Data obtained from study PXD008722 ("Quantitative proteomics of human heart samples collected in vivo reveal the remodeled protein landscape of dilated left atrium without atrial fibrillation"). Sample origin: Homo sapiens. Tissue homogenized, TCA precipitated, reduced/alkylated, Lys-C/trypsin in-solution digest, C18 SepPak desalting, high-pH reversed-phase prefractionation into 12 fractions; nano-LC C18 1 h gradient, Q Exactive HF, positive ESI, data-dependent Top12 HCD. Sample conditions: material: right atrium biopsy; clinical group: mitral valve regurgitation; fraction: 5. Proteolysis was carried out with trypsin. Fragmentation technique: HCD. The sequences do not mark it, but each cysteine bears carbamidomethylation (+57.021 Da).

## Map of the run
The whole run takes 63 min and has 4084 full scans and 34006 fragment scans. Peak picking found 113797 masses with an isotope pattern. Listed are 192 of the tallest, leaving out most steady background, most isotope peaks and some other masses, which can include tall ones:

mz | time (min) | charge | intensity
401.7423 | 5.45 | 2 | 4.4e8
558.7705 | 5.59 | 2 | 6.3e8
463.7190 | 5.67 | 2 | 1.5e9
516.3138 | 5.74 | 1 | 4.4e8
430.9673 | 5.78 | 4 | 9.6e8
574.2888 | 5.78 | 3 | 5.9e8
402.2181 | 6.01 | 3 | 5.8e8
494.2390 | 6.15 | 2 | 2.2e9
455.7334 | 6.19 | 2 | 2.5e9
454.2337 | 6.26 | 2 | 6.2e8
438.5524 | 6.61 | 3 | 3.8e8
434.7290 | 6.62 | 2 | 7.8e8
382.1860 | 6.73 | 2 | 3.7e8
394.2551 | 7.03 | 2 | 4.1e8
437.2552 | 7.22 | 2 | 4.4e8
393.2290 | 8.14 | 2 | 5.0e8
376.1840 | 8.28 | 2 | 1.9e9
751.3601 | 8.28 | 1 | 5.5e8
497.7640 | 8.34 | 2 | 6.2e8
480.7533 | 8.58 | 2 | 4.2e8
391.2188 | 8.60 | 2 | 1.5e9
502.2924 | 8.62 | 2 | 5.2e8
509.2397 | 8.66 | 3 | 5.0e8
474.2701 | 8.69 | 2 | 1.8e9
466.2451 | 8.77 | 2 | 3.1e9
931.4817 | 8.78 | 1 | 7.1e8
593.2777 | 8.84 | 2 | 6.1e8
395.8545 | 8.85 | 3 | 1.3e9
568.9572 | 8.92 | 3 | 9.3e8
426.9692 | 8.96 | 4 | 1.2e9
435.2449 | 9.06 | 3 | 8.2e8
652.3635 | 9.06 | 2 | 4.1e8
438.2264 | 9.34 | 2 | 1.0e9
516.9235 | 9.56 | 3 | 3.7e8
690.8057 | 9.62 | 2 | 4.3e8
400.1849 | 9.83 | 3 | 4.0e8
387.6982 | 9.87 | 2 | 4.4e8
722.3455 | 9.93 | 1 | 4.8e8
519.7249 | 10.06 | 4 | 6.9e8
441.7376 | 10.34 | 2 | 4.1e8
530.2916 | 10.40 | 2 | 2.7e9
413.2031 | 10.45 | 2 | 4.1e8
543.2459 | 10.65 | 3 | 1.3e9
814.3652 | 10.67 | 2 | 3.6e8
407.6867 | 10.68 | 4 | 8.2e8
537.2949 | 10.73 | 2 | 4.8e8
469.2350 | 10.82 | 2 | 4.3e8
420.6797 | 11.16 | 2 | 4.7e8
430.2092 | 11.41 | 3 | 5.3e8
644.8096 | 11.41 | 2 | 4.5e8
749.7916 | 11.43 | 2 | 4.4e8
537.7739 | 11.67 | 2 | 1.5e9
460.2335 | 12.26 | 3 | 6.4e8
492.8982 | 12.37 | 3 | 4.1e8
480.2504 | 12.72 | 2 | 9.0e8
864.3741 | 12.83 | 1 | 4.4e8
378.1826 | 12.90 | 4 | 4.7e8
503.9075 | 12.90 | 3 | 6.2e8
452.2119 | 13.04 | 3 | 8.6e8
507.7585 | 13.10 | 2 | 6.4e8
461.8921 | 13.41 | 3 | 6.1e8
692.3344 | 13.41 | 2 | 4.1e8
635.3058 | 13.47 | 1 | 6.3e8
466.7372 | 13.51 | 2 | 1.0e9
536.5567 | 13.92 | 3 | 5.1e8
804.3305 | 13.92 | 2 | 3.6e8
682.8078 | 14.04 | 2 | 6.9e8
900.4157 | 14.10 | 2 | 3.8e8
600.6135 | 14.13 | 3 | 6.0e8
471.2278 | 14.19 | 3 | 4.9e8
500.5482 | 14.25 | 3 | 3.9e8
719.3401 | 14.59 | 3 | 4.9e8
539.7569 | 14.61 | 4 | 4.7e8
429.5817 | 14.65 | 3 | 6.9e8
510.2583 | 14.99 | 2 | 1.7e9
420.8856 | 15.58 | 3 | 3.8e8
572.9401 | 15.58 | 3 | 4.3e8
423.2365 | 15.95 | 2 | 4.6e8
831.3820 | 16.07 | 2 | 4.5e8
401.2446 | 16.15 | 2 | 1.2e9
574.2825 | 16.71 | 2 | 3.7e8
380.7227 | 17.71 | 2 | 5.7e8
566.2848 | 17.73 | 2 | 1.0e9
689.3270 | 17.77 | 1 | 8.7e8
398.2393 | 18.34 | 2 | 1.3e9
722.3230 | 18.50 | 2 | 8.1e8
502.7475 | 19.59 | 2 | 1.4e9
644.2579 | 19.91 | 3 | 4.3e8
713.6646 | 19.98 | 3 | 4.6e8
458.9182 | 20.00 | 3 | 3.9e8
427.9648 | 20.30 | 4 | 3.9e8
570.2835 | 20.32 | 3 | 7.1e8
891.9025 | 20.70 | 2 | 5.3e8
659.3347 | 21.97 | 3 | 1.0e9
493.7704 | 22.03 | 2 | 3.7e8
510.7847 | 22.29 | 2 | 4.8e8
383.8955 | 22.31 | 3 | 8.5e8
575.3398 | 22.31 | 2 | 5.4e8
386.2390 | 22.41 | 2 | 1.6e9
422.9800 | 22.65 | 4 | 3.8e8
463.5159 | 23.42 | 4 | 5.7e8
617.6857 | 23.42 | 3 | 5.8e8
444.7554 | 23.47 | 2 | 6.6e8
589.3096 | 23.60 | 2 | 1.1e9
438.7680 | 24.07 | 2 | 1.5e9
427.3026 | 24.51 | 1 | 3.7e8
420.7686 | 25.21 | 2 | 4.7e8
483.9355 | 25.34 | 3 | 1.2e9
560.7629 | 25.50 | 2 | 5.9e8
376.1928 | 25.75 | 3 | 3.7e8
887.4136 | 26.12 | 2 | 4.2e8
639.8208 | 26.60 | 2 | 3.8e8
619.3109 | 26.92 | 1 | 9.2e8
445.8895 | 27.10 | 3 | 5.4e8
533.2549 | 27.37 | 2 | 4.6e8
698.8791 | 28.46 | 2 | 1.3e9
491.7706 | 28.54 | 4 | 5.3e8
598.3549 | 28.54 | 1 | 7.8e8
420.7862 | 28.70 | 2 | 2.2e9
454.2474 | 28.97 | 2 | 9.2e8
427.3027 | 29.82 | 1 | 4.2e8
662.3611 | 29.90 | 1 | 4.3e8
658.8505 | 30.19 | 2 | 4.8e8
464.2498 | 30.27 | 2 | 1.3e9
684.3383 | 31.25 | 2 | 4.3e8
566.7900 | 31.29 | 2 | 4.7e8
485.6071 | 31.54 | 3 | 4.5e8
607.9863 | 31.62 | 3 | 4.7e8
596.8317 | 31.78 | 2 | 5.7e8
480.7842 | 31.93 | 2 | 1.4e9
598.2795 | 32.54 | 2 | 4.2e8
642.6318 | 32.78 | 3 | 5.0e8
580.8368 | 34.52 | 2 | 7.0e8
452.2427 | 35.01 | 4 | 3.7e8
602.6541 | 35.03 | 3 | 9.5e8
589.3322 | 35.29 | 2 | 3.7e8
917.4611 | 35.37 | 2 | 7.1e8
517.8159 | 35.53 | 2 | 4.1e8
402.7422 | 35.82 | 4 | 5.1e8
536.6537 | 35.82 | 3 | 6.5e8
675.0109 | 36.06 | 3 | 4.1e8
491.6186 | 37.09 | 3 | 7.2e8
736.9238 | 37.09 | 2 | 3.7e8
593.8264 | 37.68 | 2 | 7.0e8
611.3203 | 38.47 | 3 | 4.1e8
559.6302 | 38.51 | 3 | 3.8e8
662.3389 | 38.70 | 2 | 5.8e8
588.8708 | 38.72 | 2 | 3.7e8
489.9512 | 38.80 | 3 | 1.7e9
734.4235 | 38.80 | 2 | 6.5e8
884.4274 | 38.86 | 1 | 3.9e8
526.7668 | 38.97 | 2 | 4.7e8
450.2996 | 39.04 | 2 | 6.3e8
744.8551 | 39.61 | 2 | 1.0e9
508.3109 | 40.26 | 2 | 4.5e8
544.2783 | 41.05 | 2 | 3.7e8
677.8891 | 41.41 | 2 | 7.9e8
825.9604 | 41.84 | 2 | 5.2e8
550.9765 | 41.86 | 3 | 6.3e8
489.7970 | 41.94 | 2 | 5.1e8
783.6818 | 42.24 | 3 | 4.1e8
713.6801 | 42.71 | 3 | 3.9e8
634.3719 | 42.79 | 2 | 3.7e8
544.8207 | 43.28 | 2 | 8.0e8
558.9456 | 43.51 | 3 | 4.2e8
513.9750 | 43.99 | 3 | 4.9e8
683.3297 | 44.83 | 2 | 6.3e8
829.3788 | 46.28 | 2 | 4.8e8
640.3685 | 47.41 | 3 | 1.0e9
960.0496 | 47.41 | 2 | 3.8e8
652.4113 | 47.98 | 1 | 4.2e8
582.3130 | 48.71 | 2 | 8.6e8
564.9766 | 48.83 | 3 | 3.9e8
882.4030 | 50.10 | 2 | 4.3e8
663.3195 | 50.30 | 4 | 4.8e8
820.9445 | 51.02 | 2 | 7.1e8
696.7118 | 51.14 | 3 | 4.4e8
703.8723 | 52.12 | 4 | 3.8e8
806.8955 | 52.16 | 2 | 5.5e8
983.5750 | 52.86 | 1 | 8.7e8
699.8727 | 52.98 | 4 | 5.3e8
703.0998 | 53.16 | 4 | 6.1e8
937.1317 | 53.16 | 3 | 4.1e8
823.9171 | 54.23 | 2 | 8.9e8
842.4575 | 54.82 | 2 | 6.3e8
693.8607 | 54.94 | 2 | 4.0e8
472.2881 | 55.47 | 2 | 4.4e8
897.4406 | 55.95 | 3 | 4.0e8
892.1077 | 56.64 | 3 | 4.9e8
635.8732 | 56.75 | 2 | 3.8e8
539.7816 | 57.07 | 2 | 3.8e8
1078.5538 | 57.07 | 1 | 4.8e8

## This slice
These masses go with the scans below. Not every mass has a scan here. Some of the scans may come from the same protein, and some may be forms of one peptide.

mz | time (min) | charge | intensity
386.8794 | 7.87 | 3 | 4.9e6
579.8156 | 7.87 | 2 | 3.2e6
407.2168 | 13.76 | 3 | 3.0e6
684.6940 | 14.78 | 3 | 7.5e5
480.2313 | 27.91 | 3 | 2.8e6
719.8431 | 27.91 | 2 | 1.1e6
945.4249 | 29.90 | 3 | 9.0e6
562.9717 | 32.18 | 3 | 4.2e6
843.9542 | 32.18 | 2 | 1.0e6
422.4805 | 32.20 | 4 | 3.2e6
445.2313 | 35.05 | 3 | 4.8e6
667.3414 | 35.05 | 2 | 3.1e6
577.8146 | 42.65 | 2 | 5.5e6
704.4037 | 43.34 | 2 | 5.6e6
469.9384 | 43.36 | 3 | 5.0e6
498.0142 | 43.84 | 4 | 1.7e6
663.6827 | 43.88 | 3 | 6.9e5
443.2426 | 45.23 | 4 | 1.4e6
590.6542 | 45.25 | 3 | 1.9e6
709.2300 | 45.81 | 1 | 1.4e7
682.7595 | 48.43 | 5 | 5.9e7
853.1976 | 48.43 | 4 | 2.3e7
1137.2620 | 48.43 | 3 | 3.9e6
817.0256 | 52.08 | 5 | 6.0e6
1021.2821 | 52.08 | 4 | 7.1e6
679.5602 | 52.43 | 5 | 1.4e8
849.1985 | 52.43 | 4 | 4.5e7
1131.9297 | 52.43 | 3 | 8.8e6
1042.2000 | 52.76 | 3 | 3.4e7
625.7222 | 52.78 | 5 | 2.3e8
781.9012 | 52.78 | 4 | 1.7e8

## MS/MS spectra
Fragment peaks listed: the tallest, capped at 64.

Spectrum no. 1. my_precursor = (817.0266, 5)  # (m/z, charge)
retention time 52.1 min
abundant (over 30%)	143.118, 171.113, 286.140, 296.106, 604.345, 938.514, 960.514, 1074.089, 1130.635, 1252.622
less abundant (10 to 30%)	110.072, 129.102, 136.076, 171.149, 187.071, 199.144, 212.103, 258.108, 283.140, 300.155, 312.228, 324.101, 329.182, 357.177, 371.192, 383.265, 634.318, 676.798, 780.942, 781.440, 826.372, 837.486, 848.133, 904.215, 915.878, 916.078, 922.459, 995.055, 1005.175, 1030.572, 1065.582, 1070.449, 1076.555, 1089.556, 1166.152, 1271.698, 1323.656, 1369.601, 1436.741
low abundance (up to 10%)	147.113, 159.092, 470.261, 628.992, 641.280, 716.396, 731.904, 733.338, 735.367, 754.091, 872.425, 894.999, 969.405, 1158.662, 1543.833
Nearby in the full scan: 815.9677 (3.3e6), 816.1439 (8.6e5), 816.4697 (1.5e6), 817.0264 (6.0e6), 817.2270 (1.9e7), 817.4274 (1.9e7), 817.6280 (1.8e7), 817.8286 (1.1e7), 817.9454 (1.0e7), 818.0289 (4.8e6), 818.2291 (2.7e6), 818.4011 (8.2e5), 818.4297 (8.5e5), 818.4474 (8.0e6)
Labelled peaks: 147.113 is y1+ +K; 604.345 is y5+; 780.942 is y13++; 837.486 is y14++ +L; 894.999 is y15++ +D; 938.514 is y16++ +S; 995.055 is y17++ +L; 1030.572 is y18++ +A; 1074.089 is y19++ +S; 716.396 is y19+++; 1130.635 is y20++ +L; 754.091 is y20+++; 1166.152 is y21++ +A; 1271.698 is y23++ +PN; 848.133 is y23+++; 171.113 is b2+ +VA; 286.140 is b3+ +D; 357.177 is b4+ +A; 470.261 is b5+ +L; 129.102 is y1-H2O+; 1065.582 is y19-NH3++; 143.118 is a2+; 329.182 is a4+; 187.071 is int AD; 212.103 is int PN; 258.108 is int ADA; 283.140 is int PNA; 300.155 is int DAL; 371.192 is int ADAL; 110.072 is H immonium
Assignment: VADALTNAVAHVDDM[Oxidation]PNALSALSDLHAHKLRVDPVNFK - fairly confident
From: Hemoglobin subunit alpha (HBA1, P69905) (or a close relative)

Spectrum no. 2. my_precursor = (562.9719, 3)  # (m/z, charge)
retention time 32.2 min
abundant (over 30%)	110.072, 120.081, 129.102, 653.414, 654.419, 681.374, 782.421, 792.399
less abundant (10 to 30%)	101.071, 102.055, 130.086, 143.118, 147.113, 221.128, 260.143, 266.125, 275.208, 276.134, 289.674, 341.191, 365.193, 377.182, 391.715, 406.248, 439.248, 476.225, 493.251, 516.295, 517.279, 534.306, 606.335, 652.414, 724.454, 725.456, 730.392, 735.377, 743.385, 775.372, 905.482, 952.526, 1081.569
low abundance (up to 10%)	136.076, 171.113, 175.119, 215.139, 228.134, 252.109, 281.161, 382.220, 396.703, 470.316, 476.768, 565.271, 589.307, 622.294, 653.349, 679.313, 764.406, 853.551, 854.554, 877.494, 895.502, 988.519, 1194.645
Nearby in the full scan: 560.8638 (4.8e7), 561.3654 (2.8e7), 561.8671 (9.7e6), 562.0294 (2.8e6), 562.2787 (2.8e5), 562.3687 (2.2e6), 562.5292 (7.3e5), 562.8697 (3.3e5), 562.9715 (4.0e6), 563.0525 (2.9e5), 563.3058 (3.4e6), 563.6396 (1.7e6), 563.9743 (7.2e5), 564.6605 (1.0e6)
Labelled peaks: 147.113 is y1+ +K; 275.208 is y2+ +K; 406.248 is y3+ +M; 534.306 is y4+ +Q; 681.374 is y5+ +F; 341.191 is y5++; 782.421 is y6+ +T; 391.715 is y6++; 895.502 is y7+ +L; 952.526 is y8+ +G; 476.768 is y8++; 1081.569 is y9+ +E; 1194.645 is y10+ +L; 730.392 is y12++ +HQ; 228.134 is b2+ +LN; 365.193 is b3+ +H; 493.251 is b4+ +Q; 606.335 is b5+ +L; 735.377 is b6+ +E; 792.399 is b7+ +G; 396.703 is b7++; 905.482 is b8+ +L; 129.102 is y1-H2O+; 130.086 is y1-NH3+; 516.295 is y4-H2O+; 517.279 is y4-NH3+; 764.406 is y6-H2O+; 877.494 is y7-H2O+; 439.248 is y7-H2O++; 653.349 is y11-NH3++; 476.225 is b4-NH3+; 589.307 is b5-NH3+; 775.372 is b7-NH3+; 988.519 is b9-H2O+; 143.118 is int GL-CO; 171.113 is int GL; 215.139 is int LT; 252.109 is int NH; 260.143 is int MK; 266.125 is int HQ; 276.134 is int FQ; 377.182 is int TFQ; 101.071 is Q immonium; 102.055 is E immonium; 110.072 is H immonium; 120.081 is F immonium
Assignment: LNHQLEGLTFQMKK - confident
From: Apolipoprotein A-IV (APOA4, P06727)

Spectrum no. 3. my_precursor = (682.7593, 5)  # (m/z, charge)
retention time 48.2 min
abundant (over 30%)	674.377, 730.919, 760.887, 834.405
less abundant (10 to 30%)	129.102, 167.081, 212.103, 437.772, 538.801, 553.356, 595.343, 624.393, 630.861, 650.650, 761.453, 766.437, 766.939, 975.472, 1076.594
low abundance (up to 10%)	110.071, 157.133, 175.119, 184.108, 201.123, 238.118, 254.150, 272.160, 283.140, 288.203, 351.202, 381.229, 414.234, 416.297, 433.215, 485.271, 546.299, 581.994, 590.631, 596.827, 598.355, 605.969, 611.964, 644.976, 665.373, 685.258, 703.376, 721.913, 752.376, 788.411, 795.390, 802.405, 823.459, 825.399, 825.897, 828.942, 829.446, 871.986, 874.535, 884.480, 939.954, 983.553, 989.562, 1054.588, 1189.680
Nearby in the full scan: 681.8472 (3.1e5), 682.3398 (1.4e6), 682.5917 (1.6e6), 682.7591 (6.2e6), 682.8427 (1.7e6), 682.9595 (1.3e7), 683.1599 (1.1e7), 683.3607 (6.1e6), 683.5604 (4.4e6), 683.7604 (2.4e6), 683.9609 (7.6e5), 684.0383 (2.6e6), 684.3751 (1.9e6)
Labelled peaks: 175.119 is y1+ +R; 288.203 is y2+ +L; 416.297 is y3+ +K; 553.356 is y4+ +H; 624.393 is y5+ +A; 761.453 is y6+ +H; 381.229 is y6++; 874.535 is y7+ +L; 437.772 is y7++; 989.562 is y8+ +D; 1076.594 is y9+ +S; 538.801 is y9++; 1189.680 is y10+ +L; 595.343 is y10++; 630.861 is y11++ +A; 674.377 is y12++ +S; 730.919 is y13++ +L; 766.437 is y14++ +A; 823.459 is y15++ +N; 871.986 is y16++ +P; 414.234 is b4+; 485.271 is b5+ +A; 598.355 is b6+ +L; 884.480 is b9+ +TNA; 983.553 is b10+ +V; 1054.588 is b11+ +A; 703.376 is b14++ +HVD; 760.887 is b15++ +D; 834.405 is b16++ +M[Oxidation]; 939.954 is b18++ +PN; 975.472 is b19++ +A; 650.650 is b19+++; 665.373 is y12-H2O++; 721.913 is y13-H2O++; 752.376 is b15-NH3++; 825.399 is b16-H2O++; 825.897 is b16-NH3++; 184.108 is int PN-CO; 201.123 is int LS; 212.103 is int PN; 254.150 is int ALS-H2O; 272.160 is int ALS; 283.140 is int PNA; 110.071 is H immonium; 766.939 is y14++ isotope
Assignment: KVADALTNAVAHVDDM[Oxidation]PNALSALSDLHAHKLR - confident
From: Hemoglobin subunit alpha (HBA1, P69905) (or a close relative)

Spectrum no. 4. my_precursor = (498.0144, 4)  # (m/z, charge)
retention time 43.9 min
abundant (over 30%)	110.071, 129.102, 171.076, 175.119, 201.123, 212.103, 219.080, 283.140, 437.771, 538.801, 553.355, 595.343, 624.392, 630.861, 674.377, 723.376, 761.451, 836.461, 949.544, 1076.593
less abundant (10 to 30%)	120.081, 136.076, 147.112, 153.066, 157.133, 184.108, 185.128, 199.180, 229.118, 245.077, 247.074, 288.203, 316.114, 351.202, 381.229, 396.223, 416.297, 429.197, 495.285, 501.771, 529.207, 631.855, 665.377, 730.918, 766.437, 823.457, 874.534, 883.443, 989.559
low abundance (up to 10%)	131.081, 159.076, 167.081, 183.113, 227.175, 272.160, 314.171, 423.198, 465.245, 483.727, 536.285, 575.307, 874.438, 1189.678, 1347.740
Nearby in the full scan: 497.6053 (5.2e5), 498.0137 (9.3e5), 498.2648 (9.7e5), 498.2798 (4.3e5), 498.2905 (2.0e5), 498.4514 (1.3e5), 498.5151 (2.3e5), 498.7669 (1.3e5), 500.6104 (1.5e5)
Compared with scan 3, the neutral mass is about 1420.73 Da lighter. The peaks in common include scan 3's y9++, y10+, y10++, y11++, y12++, y13++, y14++ and y15++.
Labelled peaks: 175.119 is y1+ +R; 288.203 is y2+ +L; 416.297 is y3+ +K; 553.355 is y4+ +H; 624.392 is y5+ +A; 761.451 is y6+ +H; 381.229 is y6++; 874.534 is y7+ +L; 437.771 is y7++; 989.559 is y8+ +D; 495.285 is y8++; 1076.593 is y9+ +S; 538.801 is y9++; 1189.678 is y10+ +L; 595.343 is y10++; 630.861 is y11++ +A; 1347.740 is y12+ +S; 674.377 is y12++; 730.918 is y13++ +L; 766.437 is y14++ +A; 823.457 is y15++ +N; 247.074 is b2+ +DM; 529.207 is b5+ +PNA; 665.377 is y12-H2O++; 219.080 is a2+; 131.081 is int SA-CO; 157.133 is int AL-CO; 159.076 is int SA; 183.113 is int LS-H2O; 184.108 is int PN-CO; 185.128 is int AL; 201.123 is int LS; 212.103 is int PN; 229.118 is int DL; 272.160 is int ALS; 283.140 is int PNA; 396.223 is int PNAL; 110.071 is H immonium
Assignment: DMPNALSALSDLHAHKLR - confident
From: Hemoglobin subunit alpha (HBA1, P69905) (or a close relative)

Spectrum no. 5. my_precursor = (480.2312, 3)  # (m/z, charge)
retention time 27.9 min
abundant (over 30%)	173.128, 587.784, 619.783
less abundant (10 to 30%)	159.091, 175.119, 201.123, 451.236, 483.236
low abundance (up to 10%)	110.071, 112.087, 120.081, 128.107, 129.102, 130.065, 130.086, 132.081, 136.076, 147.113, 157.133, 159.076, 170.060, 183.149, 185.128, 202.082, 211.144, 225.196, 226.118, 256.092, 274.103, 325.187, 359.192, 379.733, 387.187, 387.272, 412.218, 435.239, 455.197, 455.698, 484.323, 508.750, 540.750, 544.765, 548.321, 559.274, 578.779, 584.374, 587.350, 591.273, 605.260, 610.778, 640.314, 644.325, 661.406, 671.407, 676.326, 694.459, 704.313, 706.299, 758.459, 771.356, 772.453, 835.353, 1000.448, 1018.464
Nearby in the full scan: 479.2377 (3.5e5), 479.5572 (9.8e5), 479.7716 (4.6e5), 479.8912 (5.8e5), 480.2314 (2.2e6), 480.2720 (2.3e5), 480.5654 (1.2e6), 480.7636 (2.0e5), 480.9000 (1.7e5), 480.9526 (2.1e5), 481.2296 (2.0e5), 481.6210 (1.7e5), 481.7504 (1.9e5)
Labelled peaks: 175.119 is y1+ +R; 483.236 is y7++; 540.750 is y8++ +D; 591.273 is y9++ +T; 619.783 is y10++ +G; 676.326 is y11++ +L; 201.123 is b2+ +SL; 359.192 is b4+ +GT; 704.313 is y5-NH3+; 835.353 is y6-NH3+; 451.236 is y7-CH4SO++; 508.750 is y8-CH4SO++; 559.274 is y9-CH4SO++; 587.784 is y10-CH4SO++; 610.778 is y10-H2O++; 644.325 is y11-CH4SO++; 173.128 is a2+; 159.076 is int GT; 256.092 is int GTD-H2O; 274.103 is int GTD; 387.187 is int LGTD; 112.087 is R-NH3 immonium
Assignment: SLGTDLMNEM[Oxidation]RR - fairly confident; SLGTDLM[Oxidation]NEMRR - doubtful
Same sequence; the site is what is uncertain.
From: Integrin beta-1 (ITGB1, P05556)

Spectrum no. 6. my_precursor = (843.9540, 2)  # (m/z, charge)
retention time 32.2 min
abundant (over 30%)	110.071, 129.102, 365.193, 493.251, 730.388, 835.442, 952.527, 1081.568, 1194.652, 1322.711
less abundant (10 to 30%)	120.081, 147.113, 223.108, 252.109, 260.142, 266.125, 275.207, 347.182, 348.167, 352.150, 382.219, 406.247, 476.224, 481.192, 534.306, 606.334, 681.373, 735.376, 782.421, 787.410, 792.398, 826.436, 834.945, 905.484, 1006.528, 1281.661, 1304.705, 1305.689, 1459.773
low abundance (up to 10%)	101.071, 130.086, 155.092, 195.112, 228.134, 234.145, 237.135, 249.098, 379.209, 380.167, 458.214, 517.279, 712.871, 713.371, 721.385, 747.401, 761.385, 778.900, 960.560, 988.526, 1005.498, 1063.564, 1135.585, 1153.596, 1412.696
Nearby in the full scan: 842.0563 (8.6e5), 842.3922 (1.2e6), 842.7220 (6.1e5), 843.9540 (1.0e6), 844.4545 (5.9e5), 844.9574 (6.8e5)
The same neutral mass as scan 2, in a different charge state and at about the same time. Recurring here: that scan's y3+, y4+, y5+, y6+, y8+, y9+, y10+ and y12++.
Labelled peaks: 147.113 is y1+ +K; 275.207 is y2+ +K; 406.247 is y3+ +M; 534.306 is y4+ +Q; 681.373 is y5+ +F; 782.421 is y6+ +T; 952.527 is y8+ +GL; 1081.568 is y9+ +E; 1194.652 is y10+ +L; 1322.711 is y11+ +Q; 1459.773 is y12+ +H; 730.388 is y12++; 787.410 is y13++ +N; 228.134 is b2+ +LN; 365.193 is b3+ +H; 493.251 is b4+ +Q; 606.334 is b5+ +L; 735.376 is b6+ +E; 792.398 is b7+ +G; 905.484 is b8+ +L; 1006.528 is b9+ +T; 1153.596 is b10+ +F; 1281.661 is b11+ +Q; 1412.696 is b12+ +M; 129.102 is y1-H2O+; 130.086 is y1-NH3+; 517.279 is y4-NH3+; 1063.564 is y9-H2O+; 1304.705 is y11-H2O+; 1305.689 is y11-NH3+; 721.385 is y12-H2O++; 778.900 is y13-NH3++; 347.182 is b3-H2O+; 348.167 is b3-NH3+; 476.224 is b4-NH3+; 988.526 is b9-H2O+; 1135.585 is b10-H2O+; 834.945 is precursor-H2O++; 835.442 is precursor-NH3++; 252.109 is int NH; 260.142 is int MK; 266.125 is int HQ; 379.209 is int HQL; 380.167 is int NHQ; 101.071 is Q immonium; 110.071 is H immonium; 120.081 is F immonium
Assignment: LNHQLEGLTFQMKK - confident
From: Apolipoprotein A-IV (APOA4, P06727)

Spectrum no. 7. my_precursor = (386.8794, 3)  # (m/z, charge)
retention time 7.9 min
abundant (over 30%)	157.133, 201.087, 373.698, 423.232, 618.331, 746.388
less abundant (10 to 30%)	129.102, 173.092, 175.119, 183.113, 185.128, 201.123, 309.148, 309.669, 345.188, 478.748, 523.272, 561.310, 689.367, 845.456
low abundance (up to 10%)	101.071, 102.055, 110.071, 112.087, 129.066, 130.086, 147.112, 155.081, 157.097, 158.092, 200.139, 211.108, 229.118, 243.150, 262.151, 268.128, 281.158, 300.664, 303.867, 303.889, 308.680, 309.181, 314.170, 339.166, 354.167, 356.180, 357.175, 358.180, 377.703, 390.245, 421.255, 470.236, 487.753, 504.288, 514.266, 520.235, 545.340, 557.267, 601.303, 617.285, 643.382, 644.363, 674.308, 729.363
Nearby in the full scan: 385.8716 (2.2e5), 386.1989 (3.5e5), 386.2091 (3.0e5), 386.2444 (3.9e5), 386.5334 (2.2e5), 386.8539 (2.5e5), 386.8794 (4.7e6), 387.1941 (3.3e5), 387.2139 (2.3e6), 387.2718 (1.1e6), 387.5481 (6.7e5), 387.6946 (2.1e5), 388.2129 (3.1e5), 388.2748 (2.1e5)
Labelled peaks: 175.119 is y1+ +R; 262.151 is y2+ +S; 390.245 is y3+ +K; 504.288 is y4+ +N; 561.310 is y5+ +G; 281.158 is y5++; 618.331 is y6+ +G; 309.669 is y6++; 689.367 is y7+ +A; 345.188 is y7++; 746.388 is y8+ +G; 373.698 is y8++; 845.456 is y9+ +V; 423.232 is y9++; 487.753 is y10++ +E; 523.272 is y11++ +A; 185.128 is b2+ +IA; 314.170 is b3+ +E; 158.092 is y1-NH3+; 601.303 is y6-NH3+; 300.664 is y6-H2O++; 729.363 is y8-NH3+; 478.748 is y10-H2O++; 514.266 is y11-H2O++; 157.133 is a2+; 101.071 is int GA-CO; 129.066 is int GA; 129.102 is int VG-CO; 157.097 is int VG; 173.092 is int AE-CO; 201.087 is int AE; 201.123 is int EV-CO; 211.108 is int EV-H2O; 229.118 is int EV; 357.175 is int AEVG; 102.055 is E immonium; 112.087 is R-NH3 immonium
Assignment: IAEVGAGGNKSR - confident
From: Transcriptional activator protein Pur-alpha (PURA, Q00577)

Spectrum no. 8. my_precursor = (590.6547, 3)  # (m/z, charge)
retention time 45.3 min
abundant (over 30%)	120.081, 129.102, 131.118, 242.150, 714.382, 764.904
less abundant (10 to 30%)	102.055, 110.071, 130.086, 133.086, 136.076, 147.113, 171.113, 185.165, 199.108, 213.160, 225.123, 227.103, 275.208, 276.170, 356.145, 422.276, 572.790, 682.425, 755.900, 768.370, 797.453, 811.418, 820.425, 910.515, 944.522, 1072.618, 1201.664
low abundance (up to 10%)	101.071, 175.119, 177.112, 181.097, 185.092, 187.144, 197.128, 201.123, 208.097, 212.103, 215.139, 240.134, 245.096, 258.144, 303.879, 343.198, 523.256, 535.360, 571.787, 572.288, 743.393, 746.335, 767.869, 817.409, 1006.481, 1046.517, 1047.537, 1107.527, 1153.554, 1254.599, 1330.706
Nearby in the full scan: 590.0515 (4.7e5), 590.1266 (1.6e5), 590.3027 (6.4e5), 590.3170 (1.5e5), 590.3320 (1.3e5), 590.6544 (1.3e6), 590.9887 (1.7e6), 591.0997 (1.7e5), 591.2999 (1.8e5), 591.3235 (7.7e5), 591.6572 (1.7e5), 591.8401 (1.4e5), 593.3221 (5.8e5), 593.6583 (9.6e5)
Labelled peaks: 147.113 is y1+ +K; 275.208 is y2+ +K; 422.276 is y3+ +F; 535.360 is y4+ +L; 682.425 is y5+ +F; 797.453 is y6+ +D; 944.522 is y7+ +F; 1072.618 is y8+ +K; 1201.664 is y9+ +E; 1330.706 is y10+ +E; 714.382 is y11++ +P; 764.904 is y12++ +T; 242.150 is b2+ +LQ; 343.198 is b3+ +T; 129.102 is y1-H2O+; 130.086 is y1-NH3+; 755.900 is y12-H2O++; 820.425 is y13-NH3++; 225.123 is b2-NH3+; 171.113 is int TP-CO; 181.097 is int TP-H2O; 199.108 is int TP; 227.103 is int PE; 240.134 is int EK-H2O; 258.144 is int EK; 276.170 is int KF; 356.145 is int PEE; 523.256 is int FDFL; 746.335 is int PEEKFD; 101.071 is Q immonium; 102.055 is E immonium; 120.081 is F immonium
Assignment: LQTPEEKFDFLFKK - confident
From: Beta-taxilin (TXLNB, Q8N3L3)

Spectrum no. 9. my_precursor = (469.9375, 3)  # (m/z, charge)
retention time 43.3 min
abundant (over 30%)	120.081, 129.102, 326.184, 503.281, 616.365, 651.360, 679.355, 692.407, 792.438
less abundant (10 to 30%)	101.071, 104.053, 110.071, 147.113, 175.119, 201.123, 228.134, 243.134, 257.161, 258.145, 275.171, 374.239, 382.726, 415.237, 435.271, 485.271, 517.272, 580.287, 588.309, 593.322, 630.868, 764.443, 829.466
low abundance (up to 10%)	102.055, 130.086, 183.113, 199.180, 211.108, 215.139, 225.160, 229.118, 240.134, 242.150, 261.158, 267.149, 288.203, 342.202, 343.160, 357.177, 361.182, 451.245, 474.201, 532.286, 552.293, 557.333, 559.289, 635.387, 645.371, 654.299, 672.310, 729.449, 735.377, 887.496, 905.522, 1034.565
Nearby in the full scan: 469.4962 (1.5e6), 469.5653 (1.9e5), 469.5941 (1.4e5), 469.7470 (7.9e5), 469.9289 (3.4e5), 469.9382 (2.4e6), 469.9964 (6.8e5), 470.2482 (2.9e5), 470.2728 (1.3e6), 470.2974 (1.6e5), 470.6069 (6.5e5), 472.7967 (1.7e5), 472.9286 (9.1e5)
Labelled peaks: 147.113 is y1+ +K; 275.171 is y2+ +Q; 374.239 is y3+ +V; 503.281 is y4+ +E; 616.365 is y5+ +L; 729.449 is y6+ +L; 557.333 is y9++ +REV; 630.868 is y10++ +F; 451.245 is b3+ +FFR; 580.287 is b4+ +E; 679.355 is b5+ +V; 792.438 is b6+ +L; 905.522 is b7+ +L; 1034.565 is b8+ +E; 129.102 is y1-H2O+; 130.086 is y1-NH3+; 257.161 is y2-H2O+; 258.145 is y2-NH3+; 485.271 is y4-H2O+; 267.149 is a2+; 552.293 is a4+; 651.360 is a5+; 764.443 is a6+; 201.123 is int EV-CO; 211.108 is int EV-H2O; 215.139 is int LE-CO; 228.134 is int VQ; 229.118 is int EV; 243.134 is int LE; 342.202 is int EVL; 357.177 is int EVQ; 532.286 is int FREV; 101.071 is Q immonium; 102.055 is E immonium; 120.081 is F immonium
Assignment: FFREVLLEVQK - confident
From: Protein kinase C and casein kinase substrate in neurons protein 2 (PACSIN2, Q9UNF0)

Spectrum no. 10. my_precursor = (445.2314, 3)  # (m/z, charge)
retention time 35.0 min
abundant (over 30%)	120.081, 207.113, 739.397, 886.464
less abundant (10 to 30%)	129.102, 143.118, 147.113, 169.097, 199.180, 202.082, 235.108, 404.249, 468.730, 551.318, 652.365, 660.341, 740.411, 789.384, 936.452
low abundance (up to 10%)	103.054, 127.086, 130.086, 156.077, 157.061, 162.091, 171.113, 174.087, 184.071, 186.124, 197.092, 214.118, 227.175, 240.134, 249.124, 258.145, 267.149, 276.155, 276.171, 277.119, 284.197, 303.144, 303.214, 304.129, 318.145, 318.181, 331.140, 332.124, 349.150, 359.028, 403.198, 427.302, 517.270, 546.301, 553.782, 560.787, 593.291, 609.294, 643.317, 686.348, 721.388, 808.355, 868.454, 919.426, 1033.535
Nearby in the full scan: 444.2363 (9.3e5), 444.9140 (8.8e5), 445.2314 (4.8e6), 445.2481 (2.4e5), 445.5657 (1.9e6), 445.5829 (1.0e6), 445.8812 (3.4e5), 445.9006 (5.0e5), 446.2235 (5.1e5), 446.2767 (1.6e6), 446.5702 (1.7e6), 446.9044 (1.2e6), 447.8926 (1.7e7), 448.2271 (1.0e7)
Labelled peaks: 147.113 is y1+ +K; 276.155 is y2+ +E; 404.249 is y3+ +K; 551.318 is y4+ +F; 652.365 is y5+ +T; 739.397 is y6+ +S; 886.464 is y7+ +F; 1033.535 is y8+ +F; 517.270 is y8++; 560.787 is y9++ +S; 214.118 is b2+ +VN; 129.102 is y1-H2O+; 130.086 is y1-NH3+; 258.145 is y2-H2O+; 721.388 is y6-H2O+; 868.454 is y7-H2O+; 609.294 is y10-NH3++; 197.092 is b2-NH3+; 186.124 is a2+; 174.087 is int NS-CO; 184.071 is int NS-H2O; 202.082 is int NS; 207.113 is int SF-CO; 235.108 is int SF; 249.124 is int TF; 276.171 is int FK; 331.140 is int NSF-H2O; 349.150 is int NSF; 120.081 is F immonium
Assignment: VNSFFSTFKEK - confident
From: Apolipoprotein A-IV (APOA4, P06727)
Probably co-isolated: LLGIFENQDRK (3+), giving 227.175 is b2+; 284.197 is b3+; 303.214 is y2+; 546.301 is y4+; 660.341 is y5+; 789.384 is y6+; 936.452 is y7+

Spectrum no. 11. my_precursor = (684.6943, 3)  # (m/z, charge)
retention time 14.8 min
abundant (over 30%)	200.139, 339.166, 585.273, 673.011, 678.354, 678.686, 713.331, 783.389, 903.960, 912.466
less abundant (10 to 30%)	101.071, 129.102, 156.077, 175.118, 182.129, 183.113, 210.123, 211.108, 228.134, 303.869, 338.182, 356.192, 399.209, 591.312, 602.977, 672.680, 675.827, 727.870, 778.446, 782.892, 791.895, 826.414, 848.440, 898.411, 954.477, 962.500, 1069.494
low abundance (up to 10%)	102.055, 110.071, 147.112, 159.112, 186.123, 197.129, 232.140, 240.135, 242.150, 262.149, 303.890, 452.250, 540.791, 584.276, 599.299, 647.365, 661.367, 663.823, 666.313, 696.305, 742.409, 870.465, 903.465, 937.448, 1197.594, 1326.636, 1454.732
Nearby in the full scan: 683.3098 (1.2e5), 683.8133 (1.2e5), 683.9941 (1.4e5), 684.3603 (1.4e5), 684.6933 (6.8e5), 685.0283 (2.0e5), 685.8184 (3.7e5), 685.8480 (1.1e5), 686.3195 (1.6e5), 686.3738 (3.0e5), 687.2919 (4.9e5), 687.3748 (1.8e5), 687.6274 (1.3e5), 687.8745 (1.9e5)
Labelled peaks: 175.118 is y1+ +R; 262.149 is y2+ +S; 399.209 is y3+ +H; 585.273 is y5+ +GE; 713.331 is y6+ +Q; 826.414 is y7+ +L; 954.477 is y8+ +Q; 1069.494 is y9+ +D; 1197.594 is y10+ +K; 599.299 is y10++; 1326.636 is y11+ +E; 663.823 is y11++; 1454.732 is y12+ +K; 727.870 is y12++; 791.895 is y13++ +Q; 848.440 is y14++ +I; 912.466 is y15++ +Q; 228.134 is b2+ +QV; 356.192 is b3+ +Q; 696.305 is y6-NH3+; 937.448 is y8-NH3+; 782.892 is y13-H2O++; 783.389 is y13-NH3++; 903.465 is y15-H2O++; 903.960 is y15-NH3++; 210.123 is b2-H2O+; 211.108 is b2-NH3+; 338.182 is b3-H2O+; 339.166 is b3-NH3+; 452.250 is b4-NH3+; 540.791 is b9-NH3++; 101.071 is a1+; 200.139 is a2+; 678.354 is precursor-H2O+++; 678.686 is precursor-NH3+++; 242.150 is int QI; 102.055 is E immonium; 110.071 is H immonium
Assignment: QVQIQKEKDQLQGEHSR with an M+1 precursor - confident
From: Beta-taxilin (TXLNB, Q8N3L3)

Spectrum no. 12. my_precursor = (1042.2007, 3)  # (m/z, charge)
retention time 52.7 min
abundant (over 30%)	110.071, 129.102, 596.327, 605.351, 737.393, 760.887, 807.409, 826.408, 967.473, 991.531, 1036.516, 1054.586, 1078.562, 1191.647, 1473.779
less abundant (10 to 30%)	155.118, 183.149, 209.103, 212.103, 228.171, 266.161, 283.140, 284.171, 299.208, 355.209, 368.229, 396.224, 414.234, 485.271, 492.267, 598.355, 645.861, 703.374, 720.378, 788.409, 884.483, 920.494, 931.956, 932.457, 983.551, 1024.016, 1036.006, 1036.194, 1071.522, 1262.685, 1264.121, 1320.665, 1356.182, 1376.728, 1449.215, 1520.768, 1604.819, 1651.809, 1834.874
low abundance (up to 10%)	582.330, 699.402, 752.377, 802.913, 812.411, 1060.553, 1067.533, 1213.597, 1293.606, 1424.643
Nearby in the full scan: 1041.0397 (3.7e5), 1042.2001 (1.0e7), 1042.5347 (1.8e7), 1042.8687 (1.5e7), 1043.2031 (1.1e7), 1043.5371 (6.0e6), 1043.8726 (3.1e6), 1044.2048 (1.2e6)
Relative to scan 3, this peptide measures about 285.18 Da lighter. The peaks in common include that scan's b4+, b5+, b6+, b9+, b10+, b11+, b14++ and b15++.
Labelled peaks: 284.171 is y2+ +HK; 355.209 is y3+ +A; 492.267 is y4+ +H; 605.351 is y5+ +L; 720.378 is y6+ +D; 807.409 is y7+ +S; 920.494 is y8+ +L; 991.531 is y9+ +A; 1078.562 is y10+ +S; 1262.685 is y12+ +AL; 1376.728 is y13+ +N; 1473.779 is y14+ +P; 737.393 is y14++; 1604.819 is y15+ +M; 802.913 is y15++; 1834.874 is y17+ +DD; 1036.006 is y19++ +HV; 1071.522 is y20++ +A; 1213.597 is y23++ +NAV; 1264.121 is y24++ +T; 1320.665 is y25++ +L; 1356.182 is y26++ +A; 1449.215 is y28++ +AD; 228.171 is b2+ +KV; 299.208 is b3+ +A; 414.234 is b4+ +D; 485.271 is b5+ +A; 598.355 is b6+ +L; 699.402 is b7+ +T; 884.483 is b9+ +NA; 983.551 is b10+ +V; 1054.586 is b11+ +A; 1191.647 is b12+ +H; 596.327 is b12++; 645.861 is b13++ +V; 703.374 is b14++ +D; 1520.768 is b15+ +D; 760.887 is b15++; 1651.809 is b16+ +M; 826.408 is b16++; 931.956 is b18++ +PN; 967.473 is b19++ +A; 1024.016 is b20++ +L; 1067.533 is b21++ +S; 129.102 is y1-H2O+; 266.161 is y2-H2O+; 1060.553 is y10-H2O+; 396.224 is b4-H2O+; 752.377 is b15-NH3++; 1036.194 is precursor-H2O+++; 1036.516 is precursor-NH3+++; 209.103 is int AH; 212.103 is int PN; 283.140 is int PNA; 110.071 is H immonium; 932.457 is b18++ isotope
Assignment: KVADALTNAVAHVDDMPNALSALSDLHAHK - confident
From: Hemoglobin subunit alpha (HBA1, P69905) (or a close relative)

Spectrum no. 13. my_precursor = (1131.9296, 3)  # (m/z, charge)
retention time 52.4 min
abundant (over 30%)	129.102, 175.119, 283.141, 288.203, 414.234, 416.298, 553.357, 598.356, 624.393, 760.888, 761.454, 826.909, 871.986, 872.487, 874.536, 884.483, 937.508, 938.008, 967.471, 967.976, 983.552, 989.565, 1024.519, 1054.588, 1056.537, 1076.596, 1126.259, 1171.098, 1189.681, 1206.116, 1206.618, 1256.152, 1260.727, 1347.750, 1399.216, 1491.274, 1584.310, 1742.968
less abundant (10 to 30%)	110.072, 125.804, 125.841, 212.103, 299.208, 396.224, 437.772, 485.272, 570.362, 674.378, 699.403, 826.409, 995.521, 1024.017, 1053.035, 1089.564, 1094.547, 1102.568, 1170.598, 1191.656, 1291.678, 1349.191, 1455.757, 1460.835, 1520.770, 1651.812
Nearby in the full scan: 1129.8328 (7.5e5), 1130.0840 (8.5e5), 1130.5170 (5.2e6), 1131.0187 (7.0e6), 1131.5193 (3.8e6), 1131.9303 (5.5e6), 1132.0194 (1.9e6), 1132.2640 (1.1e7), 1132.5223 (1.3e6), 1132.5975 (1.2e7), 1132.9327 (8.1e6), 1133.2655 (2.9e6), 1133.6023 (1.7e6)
Compared with scan 3, this peptide measures about 15.99 Da lighter. The peaks in common include scan 3's y6+, y7+, y7++, y8+, y9+, y10+, y12++ and y16++. Shifted by that mass, divided by the ion's charge: that scan's b16++ to 826.409, b19++ to 967.471.
Labelled peaks: 175.119 is y1+ +R; 288.203 is y2+ +L; 416.298 is y3+ +K; 553.357 is y4+ +H; 624.393 is y5+ +A; 761.454 is y6+ +H; 874.536 is y7+ +L; 437.772 is y7++; 989.565 is y8+ +D; 1076.596 is y9+ +S; 1189.681 is y10+ +L; 1260.727 is y11+ +A; 1347.750 is y12+ +S; 674.378 is y12++; 1460.835 is y13+ +L; 1742.968 is y16+ +PNA; 871.986 is y16++; 937.508 is y17++ +M; 1170.598 is y21++; 1206.116 is y22++ +A; 299.208 is b3+ +KVA; 414.234 is b4+ +D; 485.272 is b5+ +A; 598.356 is b6+ +L; 699.403 is b7+ +T; 884.483 is b9+ +NA; 983.552 is b10+ +V; 1054.588 is b11+ +A; 1191.656 is b12+ +H; 1520.770 is b15+ +VDD; 760.888 is b15++; 1651.812 is b16+ +M; 826.409 is b16++; 967.471 is b19++ +PNA; 1024.017 is b20++ +L; 396.224 is b4-H2O+; 1094.547 is b22-NH3++; 570.362 is a6+; 1126.259 is precursor-NH3+++; 212.103 is int PN; 283.141 is int PNA; 110.072 is H immonium; 826.909 is b16++ isotope; 872.487 is y16++ isotope; 938.008 is y17++ isotope; 967.976 is b19++ isotope; 1024.519 is b20++ isotope; 1171.098 is y21++ isotope; 1206.618 is y22++ isotope
Assignment: KVADALTNAVAHVDDMPNALSALSDLHAHKLR - confident
From: Hemoglobin subunit alpha (HBA1, P69905) (or a close relative)

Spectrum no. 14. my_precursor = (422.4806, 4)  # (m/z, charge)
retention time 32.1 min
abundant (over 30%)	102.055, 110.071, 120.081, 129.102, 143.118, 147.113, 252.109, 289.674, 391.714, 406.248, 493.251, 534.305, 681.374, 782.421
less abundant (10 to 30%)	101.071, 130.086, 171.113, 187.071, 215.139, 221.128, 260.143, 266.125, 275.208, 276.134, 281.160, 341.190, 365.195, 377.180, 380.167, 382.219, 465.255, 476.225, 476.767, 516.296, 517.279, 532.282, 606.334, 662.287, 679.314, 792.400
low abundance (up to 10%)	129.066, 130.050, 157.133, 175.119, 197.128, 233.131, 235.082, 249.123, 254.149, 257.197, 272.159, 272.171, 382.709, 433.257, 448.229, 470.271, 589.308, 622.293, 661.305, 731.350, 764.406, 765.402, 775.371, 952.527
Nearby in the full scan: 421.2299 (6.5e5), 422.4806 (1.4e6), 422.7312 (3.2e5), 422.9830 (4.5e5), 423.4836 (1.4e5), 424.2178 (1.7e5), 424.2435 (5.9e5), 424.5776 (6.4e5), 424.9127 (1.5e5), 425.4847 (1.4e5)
The same neutral mass as scan 6, in a different charge state and at about the same time. Recurring here: scan 6's b7+, y1+, y2+, y3+, y4+, y5+, y6+ and y8+.
Labelled peaks: 147.113 is y1+ +K; 275.208 is y2+ +K; 406.248 is y3+ +M; 534.305 is y4+ +Q; 681.374 is y5+ +F; 341.190 is y5++; 782.421 is y6+ +T; 391.714 is y6++; 952.527 is y8+ +GL; 476.767 is y8++; 365.195 is b3+ +LNH; 493.251 is b4+ +Q; 606.334 is b5+ +L; 792.400 is b7+ +EG; 129.102 is y1-H2O+; 130.086 is y1-NH3+; 257.197 is y2-H2O+; 516.296 is y4-H2O+; 517.279 is y4-NH3+; 764.406 is y6-H2O+; 765.402 is y6-NH3+; 382.709 is y6-H2O++; 532.282 is y9-H2O++; 476.225 is b4-NH3+; 589.308 is b5-NH3+; 775.371 is b7-NH3+; 465.255 is a4+; 143.118 is int GL-CO; 171.113 is int GL; 187.071 is int EG; 197.128 is int LT-H2O; 215.139 is int LT; 221.128 is int TF-CO; 249.123 is int TF; 252.109 is int NH; 254.149 is int GLT-H2O; 260.143 is int MK; 266.125 is int HQ; 272.159 is int GLT; 276.134 is int FQ; 377.180 is int TFQ; 380.167 is int NHQ; 101.071 is Q immonium; 102.055 is E immonium; 110.071 is H immonium; 120.081 is F immonium
Assignment: LNHQLEGLTFQMKK - confident
From: Apolipoprotein A-IV (APOA4, P06727)

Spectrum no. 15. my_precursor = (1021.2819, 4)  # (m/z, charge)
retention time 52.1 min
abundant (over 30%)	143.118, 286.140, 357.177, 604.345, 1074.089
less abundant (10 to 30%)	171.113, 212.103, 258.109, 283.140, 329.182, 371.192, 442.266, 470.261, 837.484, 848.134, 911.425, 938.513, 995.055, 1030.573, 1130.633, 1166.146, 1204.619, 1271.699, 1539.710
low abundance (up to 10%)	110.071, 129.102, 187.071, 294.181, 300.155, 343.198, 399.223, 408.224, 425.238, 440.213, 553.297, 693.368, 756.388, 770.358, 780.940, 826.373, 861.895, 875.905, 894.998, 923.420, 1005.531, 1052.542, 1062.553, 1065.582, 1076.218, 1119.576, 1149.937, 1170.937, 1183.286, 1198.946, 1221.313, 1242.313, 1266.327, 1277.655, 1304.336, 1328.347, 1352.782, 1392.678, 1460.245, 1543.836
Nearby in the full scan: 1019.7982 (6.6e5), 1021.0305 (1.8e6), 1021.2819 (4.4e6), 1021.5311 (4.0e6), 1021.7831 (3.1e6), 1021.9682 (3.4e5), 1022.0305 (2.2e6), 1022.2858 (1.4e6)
Labelled peaks: 294.181 is y2+ +FK; 408.224 is y3+ +N; 604.345 is y5+ +PV; 1352.782 is y11+; 780.940 is y13++ +HA; 837.484 is y14++ +L; 894.998 is y15++ +D; 938.513 is y16++ +S; 995.055 is y17++ +L; 1030.573 is y18++ +A; 1074.089 is y19++ +S; 1130.633 is y20++ +L; 1166.146 is y21++ +A; 1271.699 is y23++ +PN; 848.134 is y23+++; 1460.245 is y26++ +DDM[Oxidation]; 1052.542 is y28+++ +HV; 1076.218 is y29+++ +A; 1170.937 is y32+++ +NAV; 1204.619 is y33+++ +T; 1242.313 is y34+++ +L; 1304.336 is y36+++ +DA; 171.113 is b2+ +VA; 286.140 is b3+ +D; 357.177 is b4+ +A; 470.261 is b5+ +L; 756.388 is b8+ +TNA; 1277.655 is b13+; 1392.678 is b14+ +D; 1539.710 is b15+ +M[Oxidation]; 770.358 is b15++; 875.905 is b17++ +PN; 911.425 is b18++ +A; 129.102 is y1-H2O+; 1543.836 is y13-NH3+; 1065.582 is y19-NH3++; 553.297 is b6-H2O+; 143.118 is a2+; 329.182 is a4+; 442.266 is a5+; 187.071 is int AD; 212.103 is int PN; 258.109 is int ADA; 283.140 is int PNA; 300.155 is int DAL; 343.198 is int ALSA; 371.192 is int ADAL; 110.071 is H immonium
Assignment: VADALTNAVAHVDDM[Oxidation]PNALSALSDLHAHKLRVDPVNFK with an M+1 precursor - confident
From: Hemoglobin subunit alpha (HBA1, P69905) (or a close relative)

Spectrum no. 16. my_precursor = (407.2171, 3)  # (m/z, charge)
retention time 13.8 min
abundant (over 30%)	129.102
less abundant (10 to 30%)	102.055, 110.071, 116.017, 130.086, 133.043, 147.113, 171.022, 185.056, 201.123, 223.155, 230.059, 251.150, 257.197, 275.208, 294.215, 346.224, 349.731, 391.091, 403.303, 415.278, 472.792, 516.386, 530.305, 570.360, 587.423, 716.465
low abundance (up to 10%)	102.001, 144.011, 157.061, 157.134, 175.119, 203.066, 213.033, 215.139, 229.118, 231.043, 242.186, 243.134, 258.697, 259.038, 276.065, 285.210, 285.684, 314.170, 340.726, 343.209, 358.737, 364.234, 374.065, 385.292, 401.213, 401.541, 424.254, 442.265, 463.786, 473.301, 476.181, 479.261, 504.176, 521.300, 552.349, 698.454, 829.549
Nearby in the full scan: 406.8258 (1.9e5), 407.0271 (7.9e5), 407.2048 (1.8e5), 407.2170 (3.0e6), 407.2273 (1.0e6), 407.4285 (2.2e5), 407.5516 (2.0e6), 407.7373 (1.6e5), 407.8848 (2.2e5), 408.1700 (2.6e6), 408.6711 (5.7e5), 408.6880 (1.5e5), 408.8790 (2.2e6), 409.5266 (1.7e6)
Labelled peaks: 147.113 is y1+ +K; 275.208 is y2+ +K; 403.303 is y3+ +K; 516.386 is y4+ +L; 258.697 is y4++; 587.423 is y5+ +A; 294.215 is y5++; 716.465 is y6+ +E; 358.737 is y6++; 829.549 is y7+ +L; 415.278 is y7++; 472.792 is y8++ +D; 530.305 is y9++ +D; 276.065 is b2+ +CD; 391.091 is b3+ +D; 504.176 is b4+ +L; 129.102 is y1-H2O+; 130.086 is y1-NH3+; 257.197 is y2-H2O+; 385.292 is y3-H2O+; 698.454 is y6-H2O+; 349.731 is y6-H2O++; 463.786 is y8-H2O++; 521.300 is y9-H2O++; 133.043 is a1+; 476.181 is a4+; 401.213 is precursor-H2O+++; 401.541 is precursor-NH3+++; 201.123 is int DL-CO; 215.139 is int LE-CO; 229.118 is int DL; 242.186 is int LK; 243.134 is int LE; 314.170 is int LEA; 442.265 is int EALK; 102.055 is E immonium
Assignment: CDDLEALKKK - confident
From: Integrin beta-1 (ITGB1, P05556)

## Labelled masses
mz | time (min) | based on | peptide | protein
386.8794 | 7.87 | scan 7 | IAEVGAGGNKSR | PURA
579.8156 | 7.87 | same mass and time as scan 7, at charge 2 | IAEVGAGGNKSR | PURA
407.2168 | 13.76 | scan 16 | CDDLEALKKK | ITGB1
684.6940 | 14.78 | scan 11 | QVQIQKEKDQLQGEHSR with an M+1 precursor | TXLNB
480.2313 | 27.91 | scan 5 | SLGTDLMNEM[Oxidation]RR (site uncertain) | ITGB1
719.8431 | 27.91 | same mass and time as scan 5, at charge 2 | SLGTDLMNEM[Oxidation]RR (site uncertain) | ITGB1
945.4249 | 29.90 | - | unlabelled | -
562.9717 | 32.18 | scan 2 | LNHQLEGLTFQMKK | APOA4
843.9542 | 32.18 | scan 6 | LNHQLEGLTFQMKK | APOA4
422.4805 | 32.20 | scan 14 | LNHQLEGLTFQMKK | APOA4
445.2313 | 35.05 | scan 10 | VNSFFSTFKEK | APOA4
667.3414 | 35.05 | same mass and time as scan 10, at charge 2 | VNSFFSTFKEK | APOA4
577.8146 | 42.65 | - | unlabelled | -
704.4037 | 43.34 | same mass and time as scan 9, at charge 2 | FFREVLLEVQK | PACSIN2
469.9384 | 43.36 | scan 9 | FFREVLLEVQK | PACSIN2
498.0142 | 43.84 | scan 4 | DMPNALSALSDLHAHKLR | HBA1 (or a close relative)
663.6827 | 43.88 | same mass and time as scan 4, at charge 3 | DMPNALSALSDLHAHKLR | HBA1 (or a close relative)
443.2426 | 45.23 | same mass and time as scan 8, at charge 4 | LQTPEEKFDFLFKK | TXLNB
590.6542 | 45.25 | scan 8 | LQTPEEKFDFLFKK | TXLNB
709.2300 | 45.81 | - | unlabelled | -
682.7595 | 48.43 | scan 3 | KVADALTNAVAHVDDM[Oxidation]PNALSALSDLHAHKLR | HBA1 (or a close relative)
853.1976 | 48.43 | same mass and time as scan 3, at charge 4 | KVADALTNAVAHVDDM[Oxidation]PNALSALSDLHAHKLR | HBA1 (or a close relative)
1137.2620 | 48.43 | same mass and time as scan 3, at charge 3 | KVADALTNAVAHVDDM[Oxidation]PNALSALSDLHAHKLR | HBA1 (or a close relative)
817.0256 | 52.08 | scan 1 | VADALTNAVAHVDDM[Oxidation]PNALSALSDLHAHKLRVDPVNFK | HBA1 (or a close relative)
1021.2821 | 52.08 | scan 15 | VADALTNAVAHVDDM[Oxidation]PNALSALSDLHAHKLRVDPVNFK with an M+1 precursor | HBA1 (or a close relative)
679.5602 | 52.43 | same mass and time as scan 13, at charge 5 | KVADALTNAVAHVDDMPNALSALSDLHAHKLR | HBA1 (or a close relative)
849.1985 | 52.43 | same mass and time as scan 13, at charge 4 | KVADALTNAVAHVDDMPNALSALSDLHAHKLR | HBA1 (or a close relative)
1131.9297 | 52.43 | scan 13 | KVADALTNAVAHVDDMPNALSALSDLHAHKLR | HBA1 (or a close relative)
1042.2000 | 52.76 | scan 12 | KVADALTNAVAHVDDMPNALSALSDLHAHK | HBA1 (or a close relative)
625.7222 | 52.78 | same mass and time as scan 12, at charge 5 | KVADALTNAVAHVDDMPNALSALSDLHAHK | HBA1 (or a close relative)
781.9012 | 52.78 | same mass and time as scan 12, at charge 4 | KVADALTNAVAHVDDMPNALSALSDLHAHK | HBA1 (or a close relative)

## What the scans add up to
- Scans 1, 3, 4, 12, 13 and 15: 4 peptides of Hemoglobin subunit alpha (HBA1, P69905). These scans cover residues 62-100 of its 142 residues.
- Scans 2, 6, 10 and 14: 2 peptides of Apolipoprotein A-IV (APOA4, P06727). These scans cover residues 234-247 and 351-361 of its 396 residues.
- Scans 5 and 16: 2 peptides of Integrin beta-1 (ITGB1, P05556). These scans cover residues 64-73 and 164-175 of its 798 residues.
- Scans 8 and 11: 2 peptides of Beta-taxilin (TXLNB, Q8N3L3). These scans cover residues 155-168 and 190-206 of its 684 residues.